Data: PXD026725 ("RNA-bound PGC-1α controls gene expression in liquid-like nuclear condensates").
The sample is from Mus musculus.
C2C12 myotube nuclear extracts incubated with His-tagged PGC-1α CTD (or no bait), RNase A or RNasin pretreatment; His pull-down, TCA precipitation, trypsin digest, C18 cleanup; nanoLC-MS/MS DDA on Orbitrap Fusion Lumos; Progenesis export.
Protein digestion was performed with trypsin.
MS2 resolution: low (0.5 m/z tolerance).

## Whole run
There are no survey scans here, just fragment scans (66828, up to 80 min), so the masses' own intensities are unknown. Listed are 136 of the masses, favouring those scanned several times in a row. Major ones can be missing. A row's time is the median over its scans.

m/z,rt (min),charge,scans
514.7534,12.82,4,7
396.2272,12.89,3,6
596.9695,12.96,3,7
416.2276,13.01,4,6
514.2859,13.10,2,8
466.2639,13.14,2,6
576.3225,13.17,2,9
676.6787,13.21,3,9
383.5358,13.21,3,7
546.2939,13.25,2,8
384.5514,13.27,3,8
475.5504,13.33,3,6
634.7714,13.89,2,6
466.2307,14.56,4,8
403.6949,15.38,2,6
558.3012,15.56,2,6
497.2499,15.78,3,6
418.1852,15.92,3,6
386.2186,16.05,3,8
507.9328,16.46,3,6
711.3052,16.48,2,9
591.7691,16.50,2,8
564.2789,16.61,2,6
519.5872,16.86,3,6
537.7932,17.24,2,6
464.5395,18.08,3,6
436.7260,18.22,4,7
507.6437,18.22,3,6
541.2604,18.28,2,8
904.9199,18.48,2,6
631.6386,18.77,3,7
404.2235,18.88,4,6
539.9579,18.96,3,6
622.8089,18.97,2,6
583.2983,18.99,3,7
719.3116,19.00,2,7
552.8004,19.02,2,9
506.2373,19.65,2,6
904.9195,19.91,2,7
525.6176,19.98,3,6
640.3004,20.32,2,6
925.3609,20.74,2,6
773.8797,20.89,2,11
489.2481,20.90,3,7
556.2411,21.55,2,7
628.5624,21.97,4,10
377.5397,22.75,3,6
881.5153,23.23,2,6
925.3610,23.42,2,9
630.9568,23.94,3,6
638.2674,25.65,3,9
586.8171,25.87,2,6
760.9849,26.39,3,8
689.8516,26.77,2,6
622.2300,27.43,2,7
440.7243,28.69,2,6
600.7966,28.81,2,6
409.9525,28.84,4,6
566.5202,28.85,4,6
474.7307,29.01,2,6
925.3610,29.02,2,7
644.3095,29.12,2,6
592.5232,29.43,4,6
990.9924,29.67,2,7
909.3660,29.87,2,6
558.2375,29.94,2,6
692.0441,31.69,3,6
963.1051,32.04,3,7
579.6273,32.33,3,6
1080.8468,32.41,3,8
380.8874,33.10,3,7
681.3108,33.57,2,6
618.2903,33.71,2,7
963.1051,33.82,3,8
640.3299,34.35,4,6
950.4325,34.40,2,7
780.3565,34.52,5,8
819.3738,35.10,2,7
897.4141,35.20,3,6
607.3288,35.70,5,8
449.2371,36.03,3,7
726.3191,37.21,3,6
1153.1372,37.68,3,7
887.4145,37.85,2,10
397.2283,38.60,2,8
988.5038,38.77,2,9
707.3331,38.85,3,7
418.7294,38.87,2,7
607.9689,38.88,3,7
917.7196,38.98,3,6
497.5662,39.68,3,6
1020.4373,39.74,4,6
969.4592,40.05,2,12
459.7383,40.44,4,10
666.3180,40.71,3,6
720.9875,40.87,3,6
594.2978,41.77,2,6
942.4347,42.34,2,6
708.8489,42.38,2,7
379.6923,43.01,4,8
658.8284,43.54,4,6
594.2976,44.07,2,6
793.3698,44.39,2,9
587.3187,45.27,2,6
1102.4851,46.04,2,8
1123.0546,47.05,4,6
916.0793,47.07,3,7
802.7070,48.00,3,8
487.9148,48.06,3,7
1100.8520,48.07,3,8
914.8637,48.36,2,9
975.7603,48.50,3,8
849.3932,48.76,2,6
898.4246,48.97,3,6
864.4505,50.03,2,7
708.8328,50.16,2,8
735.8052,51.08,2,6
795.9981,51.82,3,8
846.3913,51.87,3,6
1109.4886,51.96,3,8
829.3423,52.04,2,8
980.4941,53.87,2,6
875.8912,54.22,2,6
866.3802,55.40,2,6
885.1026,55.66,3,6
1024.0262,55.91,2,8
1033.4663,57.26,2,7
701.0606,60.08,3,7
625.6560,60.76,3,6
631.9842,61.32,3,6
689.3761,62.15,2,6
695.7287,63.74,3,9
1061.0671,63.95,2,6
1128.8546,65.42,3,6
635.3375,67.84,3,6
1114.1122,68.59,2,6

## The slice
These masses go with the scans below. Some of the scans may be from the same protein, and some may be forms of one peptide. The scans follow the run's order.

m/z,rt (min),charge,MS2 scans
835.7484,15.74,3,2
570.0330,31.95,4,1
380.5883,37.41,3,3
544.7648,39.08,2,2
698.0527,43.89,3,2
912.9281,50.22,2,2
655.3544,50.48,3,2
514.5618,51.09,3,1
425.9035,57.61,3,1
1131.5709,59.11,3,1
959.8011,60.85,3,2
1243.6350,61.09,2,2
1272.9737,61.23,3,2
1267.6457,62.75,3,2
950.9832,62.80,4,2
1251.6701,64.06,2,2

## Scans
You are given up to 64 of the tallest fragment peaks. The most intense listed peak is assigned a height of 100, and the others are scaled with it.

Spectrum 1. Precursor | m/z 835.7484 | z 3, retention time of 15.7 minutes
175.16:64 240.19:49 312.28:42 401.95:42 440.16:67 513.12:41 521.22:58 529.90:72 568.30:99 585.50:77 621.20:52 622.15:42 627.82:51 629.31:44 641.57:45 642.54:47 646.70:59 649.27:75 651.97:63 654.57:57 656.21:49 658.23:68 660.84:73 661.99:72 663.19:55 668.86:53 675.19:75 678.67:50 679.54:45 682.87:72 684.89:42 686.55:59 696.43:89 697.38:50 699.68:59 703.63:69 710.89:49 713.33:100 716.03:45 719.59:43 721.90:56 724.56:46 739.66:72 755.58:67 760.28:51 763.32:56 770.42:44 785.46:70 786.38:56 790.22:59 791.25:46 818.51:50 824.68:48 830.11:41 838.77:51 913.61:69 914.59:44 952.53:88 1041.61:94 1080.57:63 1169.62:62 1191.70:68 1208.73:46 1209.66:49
Marked peaks: 175.16 y1; 312.28 y2; 440.16 y3; 568.30 y4; 585.50 b9^2; 649.27 b10^2; 668.86 y10^2; 696.43 y5; 697.38 y5 13C; 713.33 b11^2; 785.46 b6; 830.11 precursor-H2O^3; 913.61 b7; 914.59 b7 13C; 952.53 y7; 1041.61 b8; 1080.57 y8; 1169.62 b9; 1208.73 y9
Rank 1: KLREEEQQQQQQQQQQQHR (confidence 99%)
Source protein: Inner nuclear membrane protein Man1 (Lemd3, Q9WU40)

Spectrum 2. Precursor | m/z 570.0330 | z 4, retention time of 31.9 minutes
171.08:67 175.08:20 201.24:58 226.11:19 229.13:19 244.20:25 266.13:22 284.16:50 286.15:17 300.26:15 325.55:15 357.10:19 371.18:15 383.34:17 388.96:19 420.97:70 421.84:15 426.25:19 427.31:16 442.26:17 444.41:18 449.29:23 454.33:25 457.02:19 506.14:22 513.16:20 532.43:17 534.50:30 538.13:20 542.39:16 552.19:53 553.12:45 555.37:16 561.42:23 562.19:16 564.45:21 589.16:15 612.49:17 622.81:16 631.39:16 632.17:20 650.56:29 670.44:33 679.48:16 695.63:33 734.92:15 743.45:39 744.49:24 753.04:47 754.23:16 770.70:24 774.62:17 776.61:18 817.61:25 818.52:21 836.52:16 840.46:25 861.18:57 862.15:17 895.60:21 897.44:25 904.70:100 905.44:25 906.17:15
Marked peaks: 171.08 b2; 266.13 y2-H2O; 284.16 y2; 357.10 b4; 383.34 y3; 454.33 y4; 631.39 y12^2; 650.56 y6; 695.63 y13^2; 753.04 y14^2; 817.61 y15^2; 836.52 y8; 861.18 y16^2; 904.70 y17^2
Rank 1: AVADISSEDQGPRN[+0.9840]GEPVAVHK (confidence 95%)
Source protein: Zinc fingers and homeoboxes protein 3 (Zhx3, Q8C0Q2)

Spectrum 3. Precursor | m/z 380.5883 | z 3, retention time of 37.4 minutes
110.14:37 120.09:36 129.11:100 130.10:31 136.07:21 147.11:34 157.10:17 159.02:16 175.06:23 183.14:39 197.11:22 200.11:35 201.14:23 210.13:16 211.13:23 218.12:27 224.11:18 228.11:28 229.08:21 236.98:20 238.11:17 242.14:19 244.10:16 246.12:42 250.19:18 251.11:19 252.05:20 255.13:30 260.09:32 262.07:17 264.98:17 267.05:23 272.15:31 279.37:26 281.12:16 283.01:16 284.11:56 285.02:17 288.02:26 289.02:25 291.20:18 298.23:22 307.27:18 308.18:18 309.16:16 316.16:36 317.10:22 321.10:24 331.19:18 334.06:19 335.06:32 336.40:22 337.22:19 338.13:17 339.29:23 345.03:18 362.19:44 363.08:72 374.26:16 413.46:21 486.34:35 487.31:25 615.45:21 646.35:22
Marked peaks: 129.11 y1-H2O; 147.11 y1; 200.11 a2; 210.13 b2-H2O; 211.13 b2-NH3; 228.11 b2; 260.09 y2; 308.18 y5^2; 374.26 y3; 413.46 y7^2; 615.45 y5
Rank 1: KVSPIKINLK (confidence 99%)
Source protein: Zinc fingers and homeoboxes protein 3 (Zhx3, Q8C0Q2)

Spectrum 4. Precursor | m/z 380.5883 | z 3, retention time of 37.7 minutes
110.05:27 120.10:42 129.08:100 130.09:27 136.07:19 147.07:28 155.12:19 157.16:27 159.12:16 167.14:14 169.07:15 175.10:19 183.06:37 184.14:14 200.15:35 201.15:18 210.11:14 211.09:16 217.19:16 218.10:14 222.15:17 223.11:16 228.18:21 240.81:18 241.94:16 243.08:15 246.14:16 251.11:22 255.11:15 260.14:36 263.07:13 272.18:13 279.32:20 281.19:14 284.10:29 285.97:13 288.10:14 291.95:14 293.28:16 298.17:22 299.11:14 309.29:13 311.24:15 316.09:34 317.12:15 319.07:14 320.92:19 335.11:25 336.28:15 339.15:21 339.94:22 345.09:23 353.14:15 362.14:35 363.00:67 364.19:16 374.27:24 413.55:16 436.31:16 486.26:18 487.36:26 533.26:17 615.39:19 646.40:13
Same precursor as scan 3 and at about the same time. The peaks in common include that scan's b2, y1, y2, y3, y5 and y7^2.
Marked peaks: 129.08 y1-H2O; 147.07 y1; 200.15 a2; 210.11 b2-H2O; 211.09 b2-NH3; 228.18 b2; 260.14 y2; 298.17 b3-NH3; 374.27 y3; 413.55 y7^2; 487.36 y4; 615.39 y5
Rank 1: KVSPIKINLK (confidence 99%)
Source protein: Zinc fingers and homeoboxes protein 3 (Zhx3, Q8C0Q2)

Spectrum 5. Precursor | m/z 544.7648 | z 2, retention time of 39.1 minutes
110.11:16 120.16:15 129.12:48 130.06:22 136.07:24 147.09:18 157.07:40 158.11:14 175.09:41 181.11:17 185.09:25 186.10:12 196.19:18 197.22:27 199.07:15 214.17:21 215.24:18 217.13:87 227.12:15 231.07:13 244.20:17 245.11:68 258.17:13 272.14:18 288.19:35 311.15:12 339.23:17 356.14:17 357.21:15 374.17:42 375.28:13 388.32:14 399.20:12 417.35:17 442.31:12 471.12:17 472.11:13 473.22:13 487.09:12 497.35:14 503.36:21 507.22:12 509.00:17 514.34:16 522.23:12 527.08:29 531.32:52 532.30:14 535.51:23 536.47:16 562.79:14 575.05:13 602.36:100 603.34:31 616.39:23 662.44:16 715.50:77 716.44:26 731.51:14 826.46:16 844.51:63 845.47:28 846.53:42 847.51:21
Marked peaks: 157.07 y1-H2O; 175.09 y1; 217.13 a2; 227.12 b2-H2O; 245.11 b2; 288.19 y2; 356.14 b3-H2O; 374.17 b3; 375.28 b3 13C; 417.35 y3; 514.34 y4-NH3; 531.32 y4; 532.30 y4 13C; 602.36 y5; 603.34 y5 13C; 715.50 y6; 716.44 y6 13C; 826.46 y7-H2O; 844.51 y7; 845.47 y7 13C
Rank 1: DEELANELR (confidence 99%)
Source protein: Zinc fingers and homeoboxes protein 3 (Zhx3, Q8C0Q2)

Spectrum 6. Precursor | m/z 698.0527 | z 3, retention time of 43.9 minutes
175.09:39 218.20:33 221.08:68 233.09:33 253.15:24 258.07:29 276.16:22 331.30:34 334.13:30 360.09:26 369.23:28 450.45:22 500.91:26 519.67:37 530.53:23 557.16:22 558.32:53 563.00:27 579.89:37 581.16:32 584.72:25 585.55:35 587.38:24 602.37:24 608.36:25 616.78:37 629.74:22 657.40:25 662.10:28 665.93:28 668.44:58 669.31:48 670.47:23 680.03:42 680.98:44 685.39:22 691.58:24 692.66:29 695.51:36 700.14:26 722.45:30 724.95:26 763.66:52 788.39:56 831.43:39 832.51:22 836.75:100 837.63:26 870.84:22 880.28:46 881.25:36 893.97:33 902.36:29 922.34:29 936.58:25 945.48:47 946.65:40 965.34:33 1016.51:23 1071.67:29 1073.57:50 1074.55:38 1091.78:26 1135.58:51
Marked peaks: 221.08 b2; 276.16 y4^2; 334.13 b3; 557.16 b6-H2O; 558.32 y15^3; 788.39 y14^2; 836.75 y15^2; 880.28 y16^2; 936.58 y17^2; 965.34 y18^2; 1091.78 y9
Rank 1: YGLSPGPVTESTRPVYLKK (confidence 90%)
Source protein: Inner nuclear membrane protein Man1 (Lemd3, Q9WU40)

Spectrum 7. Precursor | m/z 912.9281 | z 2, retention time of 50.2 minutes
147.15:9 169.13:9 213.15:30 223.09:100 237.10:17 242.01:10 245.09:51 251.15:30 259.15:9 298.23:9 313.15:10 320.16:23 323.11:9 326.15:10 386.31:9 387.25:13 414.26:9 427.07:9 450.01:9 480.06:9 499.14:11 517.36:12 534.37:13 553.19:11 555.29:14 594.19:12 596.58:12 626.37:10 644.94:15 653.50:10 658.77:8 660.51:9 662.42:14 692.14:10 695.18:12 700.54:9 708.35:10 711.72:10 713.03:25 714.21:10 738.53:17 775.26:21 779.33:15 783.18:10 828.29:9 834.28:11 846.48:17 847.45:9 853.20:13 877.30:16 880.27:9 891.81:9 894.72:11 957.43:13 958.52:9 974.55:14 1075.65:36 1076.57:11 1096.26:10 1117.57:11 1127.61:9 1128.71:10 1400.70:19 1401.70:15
Marked peaks: 147.15 y1; 223.09 a2; 251.15 b2; 259.15 y2-NH3; 320.16 b3-H2O; 387.25 y3-H2O; 517.36 y4-NH3; 534.37 y4; 662.42 y5; 775.26 y6; 846.48 y7; 847.45 y7 13C; 974.55 y8; 1075.65 y9; 1076.57 y9 13C; 1400.70 y12; 1401.70 y12 13C
Rank 1: SYSSPDITQALQEEEK (confidence 99%)
Source protein: Ubiquitin carboxyl-terminal hydrolase 8 (Usp8, Q80U87)

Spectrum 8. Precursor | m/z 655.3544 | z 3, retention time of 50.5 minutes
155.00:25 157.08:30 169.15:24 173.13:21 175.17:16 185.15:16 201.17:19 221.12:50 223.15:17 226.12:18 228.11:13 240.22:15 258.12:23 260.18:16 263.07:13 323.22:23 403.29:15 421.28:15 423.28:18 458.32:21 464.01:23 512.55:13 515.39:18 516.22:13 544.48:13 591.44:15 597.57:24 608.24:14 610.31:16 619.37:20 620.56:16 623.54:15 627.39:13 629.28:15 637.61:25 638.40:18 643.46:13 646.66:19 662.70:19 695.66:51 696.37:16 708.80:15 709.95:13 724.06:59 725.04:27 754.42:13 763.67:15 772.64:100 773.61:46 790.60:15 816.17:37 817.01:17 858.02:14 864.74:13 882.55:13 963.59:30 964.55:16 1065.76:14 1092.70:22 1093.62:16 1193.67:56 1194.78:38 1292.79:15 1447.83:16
Compared with scan 6, this peptide measures about 128.09 Da lighter. Recurring here: scan 6's b2. Moved by the same mass, divided by the ion's charge: that scan's y9 to 963.59 (y8 here), y14^2 to 724.06 (y13^2 here), y15^2 to 772.64 (y14^2 here), y15^3 to 515.39 (y14^3 here), y16^2 to 816.17 (y15^2 here).
Marked peaks: 221.12 b2; 260.18 y2; 403.29 b4-H2O; 421.28 b4; 423.28 y3; 464.01 y12^3; 515.39 y14^3; 597.57 y10^2; 619.37 y5; 695.66 y12^2; 724.06 y13^2; 772.64 y14^2; 816.17 y15^2; 963.59 y8; 964.55 y8 13C; 1092.70 y9; 1093.62 y9 13C; 1193.67 y10; 1194.78 y10 13C; 1292.79 y11
Rank 1: YGLSPGPVTESTRPVYLK (confidence 99%)
Source protein: Inner nuclear membrane protein Man1 (Lemd3, Q9WU40)

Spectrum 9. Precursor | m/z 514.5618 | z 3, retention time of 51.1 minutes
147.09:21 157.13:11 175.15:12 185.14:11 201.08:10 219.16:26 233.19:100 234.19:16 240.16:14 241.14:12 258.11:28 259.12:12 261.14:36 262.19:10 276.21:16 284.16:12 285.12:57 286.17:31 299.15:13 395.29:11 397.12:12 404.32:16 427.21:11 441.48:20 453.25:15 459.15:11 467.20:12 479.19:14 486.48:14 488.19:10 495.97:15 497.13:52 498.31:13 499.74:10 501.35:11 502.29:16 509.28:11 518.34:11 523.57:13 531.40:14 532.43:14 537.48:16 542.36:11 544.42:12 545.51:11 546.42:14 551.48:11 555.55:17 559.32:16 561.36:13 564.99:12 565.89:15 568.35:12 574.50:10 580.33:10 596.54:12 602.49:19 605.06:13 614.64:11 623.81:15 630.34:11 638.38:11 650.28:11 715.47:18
Marked peaks: no assignments
Rank 1: no peptide assigned

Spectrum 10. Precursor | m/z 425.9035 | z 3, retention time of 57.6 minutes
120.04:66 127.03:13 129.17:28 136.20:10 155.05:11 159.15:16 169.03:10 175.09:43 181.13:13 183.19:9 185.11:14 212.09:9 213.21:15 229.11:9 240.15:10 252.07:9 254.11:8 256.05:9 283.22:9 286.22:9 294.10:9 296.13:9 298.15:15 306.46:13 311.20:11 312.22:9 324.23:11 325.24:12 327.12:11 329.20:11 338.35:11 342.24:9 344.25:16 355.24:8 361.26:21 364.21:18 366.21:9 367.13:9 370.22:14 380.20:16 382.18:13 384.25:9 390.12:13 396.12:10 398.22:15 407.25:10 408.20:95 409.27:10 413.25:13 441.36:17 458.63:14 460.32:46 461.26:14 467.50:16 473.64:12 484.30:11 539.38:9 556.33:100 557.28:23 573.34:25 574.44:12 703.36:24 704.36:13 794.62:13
Marked peaks: 120.04 F immonium; 129.17 a1; 159.15 W immonium; 175.09 y1; 361.26 y2; 370.22 b4; 441.36 b5; 460.32 y3; 461.26 y3 13C; 556.33 b6; 557.28 b6 13C; 573.34 y4; 574.44 y4 13C; 703.36 b7; 704.36 b7 13C
Rank 1: RVGGADFLVWR (confidence 99%)
Source protein: Inner nuclear membrane protein Man1 (Lemd3, Q9WU40)

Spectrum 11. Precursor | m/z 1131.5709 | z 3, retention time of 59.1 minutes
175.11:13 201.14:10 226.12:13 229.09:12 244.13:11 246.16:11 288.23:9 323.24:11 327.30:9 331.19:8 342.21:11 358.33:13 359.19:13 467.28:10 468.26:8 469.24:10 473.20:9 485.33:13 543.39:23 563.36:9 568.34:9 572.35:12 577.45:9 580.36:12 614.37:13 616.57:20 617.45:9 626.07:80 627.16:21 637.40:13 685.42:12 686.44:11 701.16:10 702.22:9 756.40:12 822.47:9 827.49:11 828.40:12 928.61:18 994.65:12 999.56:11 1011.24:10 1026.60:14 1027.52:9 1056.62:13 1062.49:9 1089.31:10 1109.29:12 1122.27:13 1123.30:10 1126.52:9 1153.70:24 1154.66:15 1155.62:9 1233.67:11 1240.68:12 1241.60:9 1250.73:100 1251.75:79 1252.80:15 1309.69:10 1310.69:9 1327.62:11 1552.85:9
Marked peaks: 175.11 y1; 288.23 y2; 467.28 b4; 485.33 b10^2; 543.39 y5; 563.36 b5-NH3 or b12^2; 577.45 y13^2; 580.36 b5; 614.37 y6; 626.07 y14^2; 637.40 b6; 685.42 y7; 756.40 y8; 822.47 b9; 827.49 y9; 928.61 y10; 999.56 y11; 1026.60 b11; 1027.52 b11 13C; 1056.62 y12; 1153.70 y13; 1154.66 y13 13C; 1240.68 b13; 1241.60 b13 13C; 1250.73 y14; 1251.75 y14 13C; 1309.69 b14-H2O; 1310.69 b14-H2O 13C; 1327.62 b14
Rank 1: TNNHIGGGAFGVDSPGLYANSLPPGATAAAAPGTLR (confidence 99%)
Source protein: Inner nuclear membrane protein Man1 (Lemd3, Q9WU40)

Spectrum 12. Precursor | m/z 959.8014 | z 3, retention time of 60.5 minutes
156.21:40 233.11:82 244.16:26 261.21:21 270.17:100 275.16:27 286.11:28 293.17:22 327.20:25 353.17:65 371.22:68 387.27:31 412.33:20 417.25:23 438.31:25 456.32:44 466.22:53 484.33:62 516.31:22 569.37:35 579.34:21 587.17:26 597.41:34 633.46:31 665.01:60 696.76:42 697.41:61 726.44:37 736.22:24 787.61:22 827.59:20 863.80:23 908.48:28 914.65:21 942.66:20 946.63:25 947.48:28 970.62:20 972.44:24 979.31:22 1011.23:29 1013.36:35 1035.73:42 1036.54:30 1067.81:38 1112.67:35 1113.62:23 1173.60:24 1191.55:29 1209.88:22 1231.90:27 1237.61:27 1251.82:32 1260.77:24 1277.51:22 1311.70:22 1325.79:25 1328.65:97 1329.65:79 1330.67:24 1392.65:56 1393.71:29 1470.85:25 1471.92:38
Marked peaks: 156.21 y1; 233.11 a2; 261.21 b2; 275.16 y2-H2O; 293.17 y2; 633.46 y5; 726.44 b7-H2O; 908.48 b24^3; 946.63 y16^2; 1011.23 y17^2; 1067.81 y18^2; 1260.77 y22^2; 1392.65 y11; 1393.71 y11 13C
Rank 1: IFPGDTILETGEVIPPM[+15.9949]RDFPDQHH (confidence 90%)
Source protein: NADH dehydrogenase [ubiquinone] 1 beta subcomplex subunit 6 (Ndufb6, Q3UIU2)

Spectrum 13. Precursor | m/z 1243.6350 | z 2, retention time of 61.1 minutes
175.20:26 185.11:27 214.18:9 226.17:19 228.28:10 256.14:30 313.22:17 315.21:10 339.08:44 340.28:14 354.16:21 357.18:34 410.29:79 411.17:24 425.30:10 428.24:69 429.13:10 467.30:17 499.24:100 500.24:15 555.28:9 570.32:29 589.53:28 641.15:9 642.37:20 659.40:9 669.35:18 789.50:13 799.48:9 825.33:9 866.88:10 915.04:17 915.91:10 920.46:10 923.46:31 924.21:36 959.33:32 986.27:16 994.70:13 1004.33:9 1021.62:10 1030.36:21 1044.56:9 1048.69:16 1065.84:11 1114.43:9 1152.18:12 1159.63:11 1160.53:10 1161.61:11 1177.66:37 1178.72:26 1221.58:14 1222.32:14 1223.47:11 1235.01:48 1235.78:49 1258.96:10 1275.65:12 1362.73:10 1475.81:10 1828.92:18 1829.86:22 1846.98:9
Marked peaks: 175.20 y1; 185.11 b2; 228.28 a3; 256.14 b3; 313.22 y2-H2O; 339.08 b4-H2O; 357.18 b4; 410.29 b5-H2O; 411.17 b5-H2O 13C; 428.24 b5; 429.13 b5 13C; 499.24 b6; 500.24 b6 13C; 555.28 y4-NH3; 570.32 b7; 642.37 y5-NH3; 659.40 y5; 789.50 y6-NH3; 923.46 y15^2; 959.33 y16^2; 1048.69 y8; 1065.84 y19^2; 1159.63 y9-H2O; 1160.53 y9-H2O 13C; 1177.66 y9; 1178.72 y9 13C; 1235.01 precursor-H2O^2; 1275.65 y10-NH3; 1362.73 y11-NH3; 1475.81 y12-NH3; 1828.92 y15-NH3; 1829.86 y15-NH3 13C
Rank 1: [+42.0106]-AAATAAAAPQQLSDEELFSQLRR (confidence 99%)
Source protein: Inner nuclear membrane protein Man1 (Lemd3, Q9WU40)

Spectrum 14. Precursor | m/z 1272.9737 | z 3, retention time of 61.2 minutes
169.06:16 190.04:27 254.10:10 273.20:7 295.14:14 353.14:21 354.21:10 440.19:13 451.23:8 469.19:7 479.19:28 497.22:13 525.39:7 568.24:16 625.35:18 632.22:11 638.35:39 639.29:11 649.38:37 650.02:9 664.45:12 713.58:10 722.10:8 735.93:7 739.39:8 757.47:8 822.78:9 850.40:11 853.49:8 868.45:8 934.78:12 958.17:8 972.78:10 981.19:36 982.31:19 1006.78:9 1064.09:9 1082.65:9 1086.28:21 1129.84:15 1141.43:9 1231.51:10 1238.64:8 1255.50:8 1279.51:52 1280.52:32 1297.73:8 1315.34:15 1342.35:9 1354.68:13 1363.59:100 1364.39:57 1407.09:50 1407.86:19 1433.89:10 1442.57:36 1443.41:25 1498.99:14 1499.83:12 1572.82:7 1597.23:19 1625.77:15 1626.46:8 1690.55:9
Marked peaks: 190.04 b1; 353.14 b2; 440.19 b3; 469.19 a4; 479.19 b4-H2O; 497.22 b4; 568.24 b5; 625.35 b6; 638.35 y6; 639.29 y6 13C; 649.38 y12^2; 713.58 y13^2; 850.40 y8; 853.49 y24^3; 981.19 y18^2; 1086.28 y20^2; 1129.84 y21^2; 1279.51 y24^2; 1297.73 y12; 1354.68 y26-NH3^2 or y26-H2O^2; 1363.59 y26^2; 1407.09 y27^2; 1442.57 y28^2; 1498.99 y29^2; 1572.82 y14; 1597.23 y31^2; 1625.77 y32^2 or y15-H2O
Rank 1: [+42.0106]-M[+15.9949]YSGAGPVLASPAPTTSPIPGYAFKPPPRPDFGTTGR (confidence 99%)
Source protein: Protein argonaute-2 (Ago2, Q8CJG0)

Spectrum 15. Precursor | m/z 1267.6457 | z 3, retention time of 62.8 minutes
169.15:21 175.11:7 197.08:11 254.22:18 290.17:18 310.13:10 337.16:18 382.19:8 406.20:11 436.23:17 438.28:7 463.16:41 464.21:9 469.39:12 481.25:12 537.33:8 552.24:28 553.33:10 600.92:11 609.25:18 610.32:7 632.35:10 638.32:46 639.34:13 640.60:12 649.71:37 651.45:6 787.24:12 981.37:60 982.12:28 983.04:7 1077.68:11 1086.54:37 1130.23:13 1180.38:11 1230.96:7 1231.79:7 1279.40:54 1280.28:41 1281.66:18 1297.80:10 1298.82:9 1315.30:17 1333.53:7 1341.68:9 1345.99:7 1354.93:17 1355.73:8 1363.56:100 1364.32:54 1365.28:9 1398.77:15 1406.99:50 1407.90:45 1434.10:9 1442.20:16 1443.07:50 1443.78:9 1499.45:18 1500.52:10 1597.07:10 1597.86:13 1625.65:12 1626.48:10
Against scan 14, this peptide measures about 15.98 Da lighter. Recurring here: that scan's y12, y12^2, y18^2, y24^2, y26^2, y27^2, y28^2 and y31^2. Shifted by that mass: that scan's b2 to 337.16, b4 to 481.25, b5 to 552.24, b6 to 609.25.
Marked peaks: 169.15 b2^2; 175.11 y1; 337.16 b2; 406.20 b3-H2O; 463.16 b4-H2O; 464.21 b4-H2O 13C; 481.25 b4; 552.24 b5; 553.33 b5 13C; 600.92 y11^2; 609.25 b6; 610.32 b6 13C; 638.32 y6; 639.34 y6 13C; 649.71 y12^2; 981.37 y18^2; 1086.54 y20^2 or y10-NH3; 1180.38 y22^2; 1230.96 y23^2; 1279.40 y24^2; 1297.80 y12; 1298.82 y12 13C; 1341.68 b14; 1363.56 y26^2; 1406.99 y27^2; 1442.20 y28^2; 1597.07 y31^2; 1625.65 y32^2
Rank 1: [+42.0106]-MYSGAGPVLASPAPTTSPIPGYAFKPPPRPDFGTTGR (confidence 90%)
Source protein: Protein argonaute-2 (Ago2, Q8CJG0)

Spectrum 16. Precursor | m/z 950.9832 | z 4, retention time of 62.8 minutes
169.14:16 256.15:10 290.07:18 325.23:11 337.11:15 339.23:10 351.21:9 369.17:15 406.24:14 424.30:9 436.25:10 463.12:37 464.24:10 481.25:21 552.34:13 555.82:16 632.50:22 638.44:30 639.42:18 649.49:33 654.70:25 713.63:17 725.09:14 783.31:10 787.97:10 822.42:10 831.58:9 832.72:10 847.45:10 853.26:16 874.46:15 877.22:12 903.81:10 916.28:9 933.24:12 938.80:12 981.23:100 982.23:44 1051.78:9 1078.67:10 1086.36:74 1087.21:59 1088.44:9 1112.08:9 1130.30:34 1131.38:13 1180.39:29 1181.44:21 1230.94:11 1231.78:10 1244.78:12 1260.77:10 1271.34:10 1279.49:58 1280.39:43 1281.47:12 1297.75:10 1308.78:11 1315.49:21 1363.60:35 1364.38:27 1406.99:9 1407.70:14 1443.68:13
The same neutral mass as scan 15, in a different charge state and at about the same time. Shared peaks include that scan's y12, y12^2, y18^2, y22^2, y23^2, y24^2, y26^2 and y27^2.
Marked peaks: 337.11 b2; 406.24 b3-H2O; 424.30 b3; 463.12 b4-H2O; 464.24 b4-H2O 13C; 481.25 b4; 552.34 b5; 638.44 y6; 649.49 y12^2; 654.70 y18^3; 713.63 y13^2; 877.22 y25^3; 981.23 y18^2; 1086.36 y20^2; 1180.39 y22^2; 1230.94 y23^2; 1244.78 b13; 1279.49 y24^2; 1297.75 y12; 1363.60 y26^2; 1406.99 y27^2
Rank 1: [+42.0106]-MYSGAGPVLASPAPTTSPIPGYAFKPPPRPDFGTTGR (confidence 90%)
Source protein: Protein argonaute-2 (Ago2, Q8CJG0)

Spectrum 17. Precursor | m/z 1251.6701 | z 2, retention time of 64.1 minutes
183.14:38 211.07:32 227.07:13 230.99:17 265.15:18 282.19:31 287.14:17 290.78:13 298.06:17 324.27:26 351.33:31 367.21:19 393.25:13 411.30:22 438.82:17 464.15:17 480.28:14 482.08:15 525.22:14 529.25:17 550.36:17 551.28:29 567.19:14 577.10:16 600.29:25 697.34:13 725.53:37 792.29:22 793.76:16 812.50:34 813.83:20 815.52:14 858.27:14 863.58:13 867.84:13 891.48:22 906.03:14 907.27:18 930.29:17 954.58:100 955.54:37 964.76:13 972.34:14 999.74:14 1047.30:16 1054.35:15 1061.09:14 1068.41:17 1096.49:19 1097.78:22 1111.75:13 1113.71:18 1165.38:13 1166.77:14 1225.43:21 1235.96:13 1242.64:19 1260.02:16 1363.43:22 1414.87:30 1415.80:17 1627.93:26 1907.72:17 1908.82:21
Marked peaks: 282.19 b3; 367.21 a4; 480.28 a5; 725.53 y7; 812.50 y8; 813.83 y16^2; 906.03 y18^2; 954.58 y19^2; 1414.87 y14; 1415.80 y14 13C
Rank 1: LAPLLSPPSPDGDSTLESPTGPLLK (confidence 90%)
Source protein: Inner nuclear membrane protein Man1 (Lemd3, Q9WU40)

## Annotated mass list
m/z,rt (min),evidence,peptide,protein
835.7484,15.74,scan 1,KLREEEQQQQQQQQQQQHR,Lemd3
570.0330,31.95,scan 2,AVADISSEDQGPRN[+0.9840]GEPVAVHK,Zhx3
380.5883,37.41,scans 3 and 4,KVSPIKINLK,Zhx3
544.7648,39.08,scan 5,DEELANELR,Zhx3
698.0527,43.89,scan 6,YGLSPGPVTESTRPVYLKK,Lemd3
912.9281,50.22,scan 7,SYSSPDITQALQEEEK,Usp8
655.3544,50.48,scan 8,YGLSPGPVTESTRPVYLK,Lemd3
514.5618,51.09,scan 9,unlabelled,-
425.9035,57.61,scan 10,RVGGADFLVWR,Lemd3
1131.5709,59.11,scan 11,TNNHIGGGAFGVDSPGLYANSLPPGATAAAAPGTLR,Lemd3
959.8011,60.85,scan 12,IFPGDTILETGEVIPPM[+15.9949]RDFPDQHH,Ndufb6
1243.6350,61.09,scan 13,[+42.0106]-AAATAAAAPQQLSDEELFSQLRR,Lemd3
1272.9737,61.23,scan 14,[+42.0106]-M[+15.9949]YSGAGPVLASPAPTTSPIPGYAFKPPPRPDFGTTGR,Ago2
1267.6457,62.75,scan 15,[+42.0106]-MYSGAGPVLASPAPTTSPIPGYAFKPPPRPDFGTTGR,Ago2
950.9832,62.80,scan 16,[+42.0106]-MYSGAGPVLASPAPTTSPIPGYAFKPPPRPDFGTTGR,Ago2
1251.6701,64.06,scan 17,LAPLLSPPSPDGDSTLESPTGPLLK,Lemd3

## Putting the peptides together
- Scans 1, 6, 8, 10, 11, 13 and 17: 7 peptides of Inner nuclear membrane protein Man1 (Lemd3, Q9WU40). These scans cover residues 2-43, 46-64, 374-434 and 746-756 of its 921 residues.
- Scans 2, 3, 4 and 5: 3 peptides of Zinc fingers and homeoboxes protein 3 (Zhx3, Q8C0Q2). These scans cover residues 688-696, 716-725 and 888-909 of its 951 residues.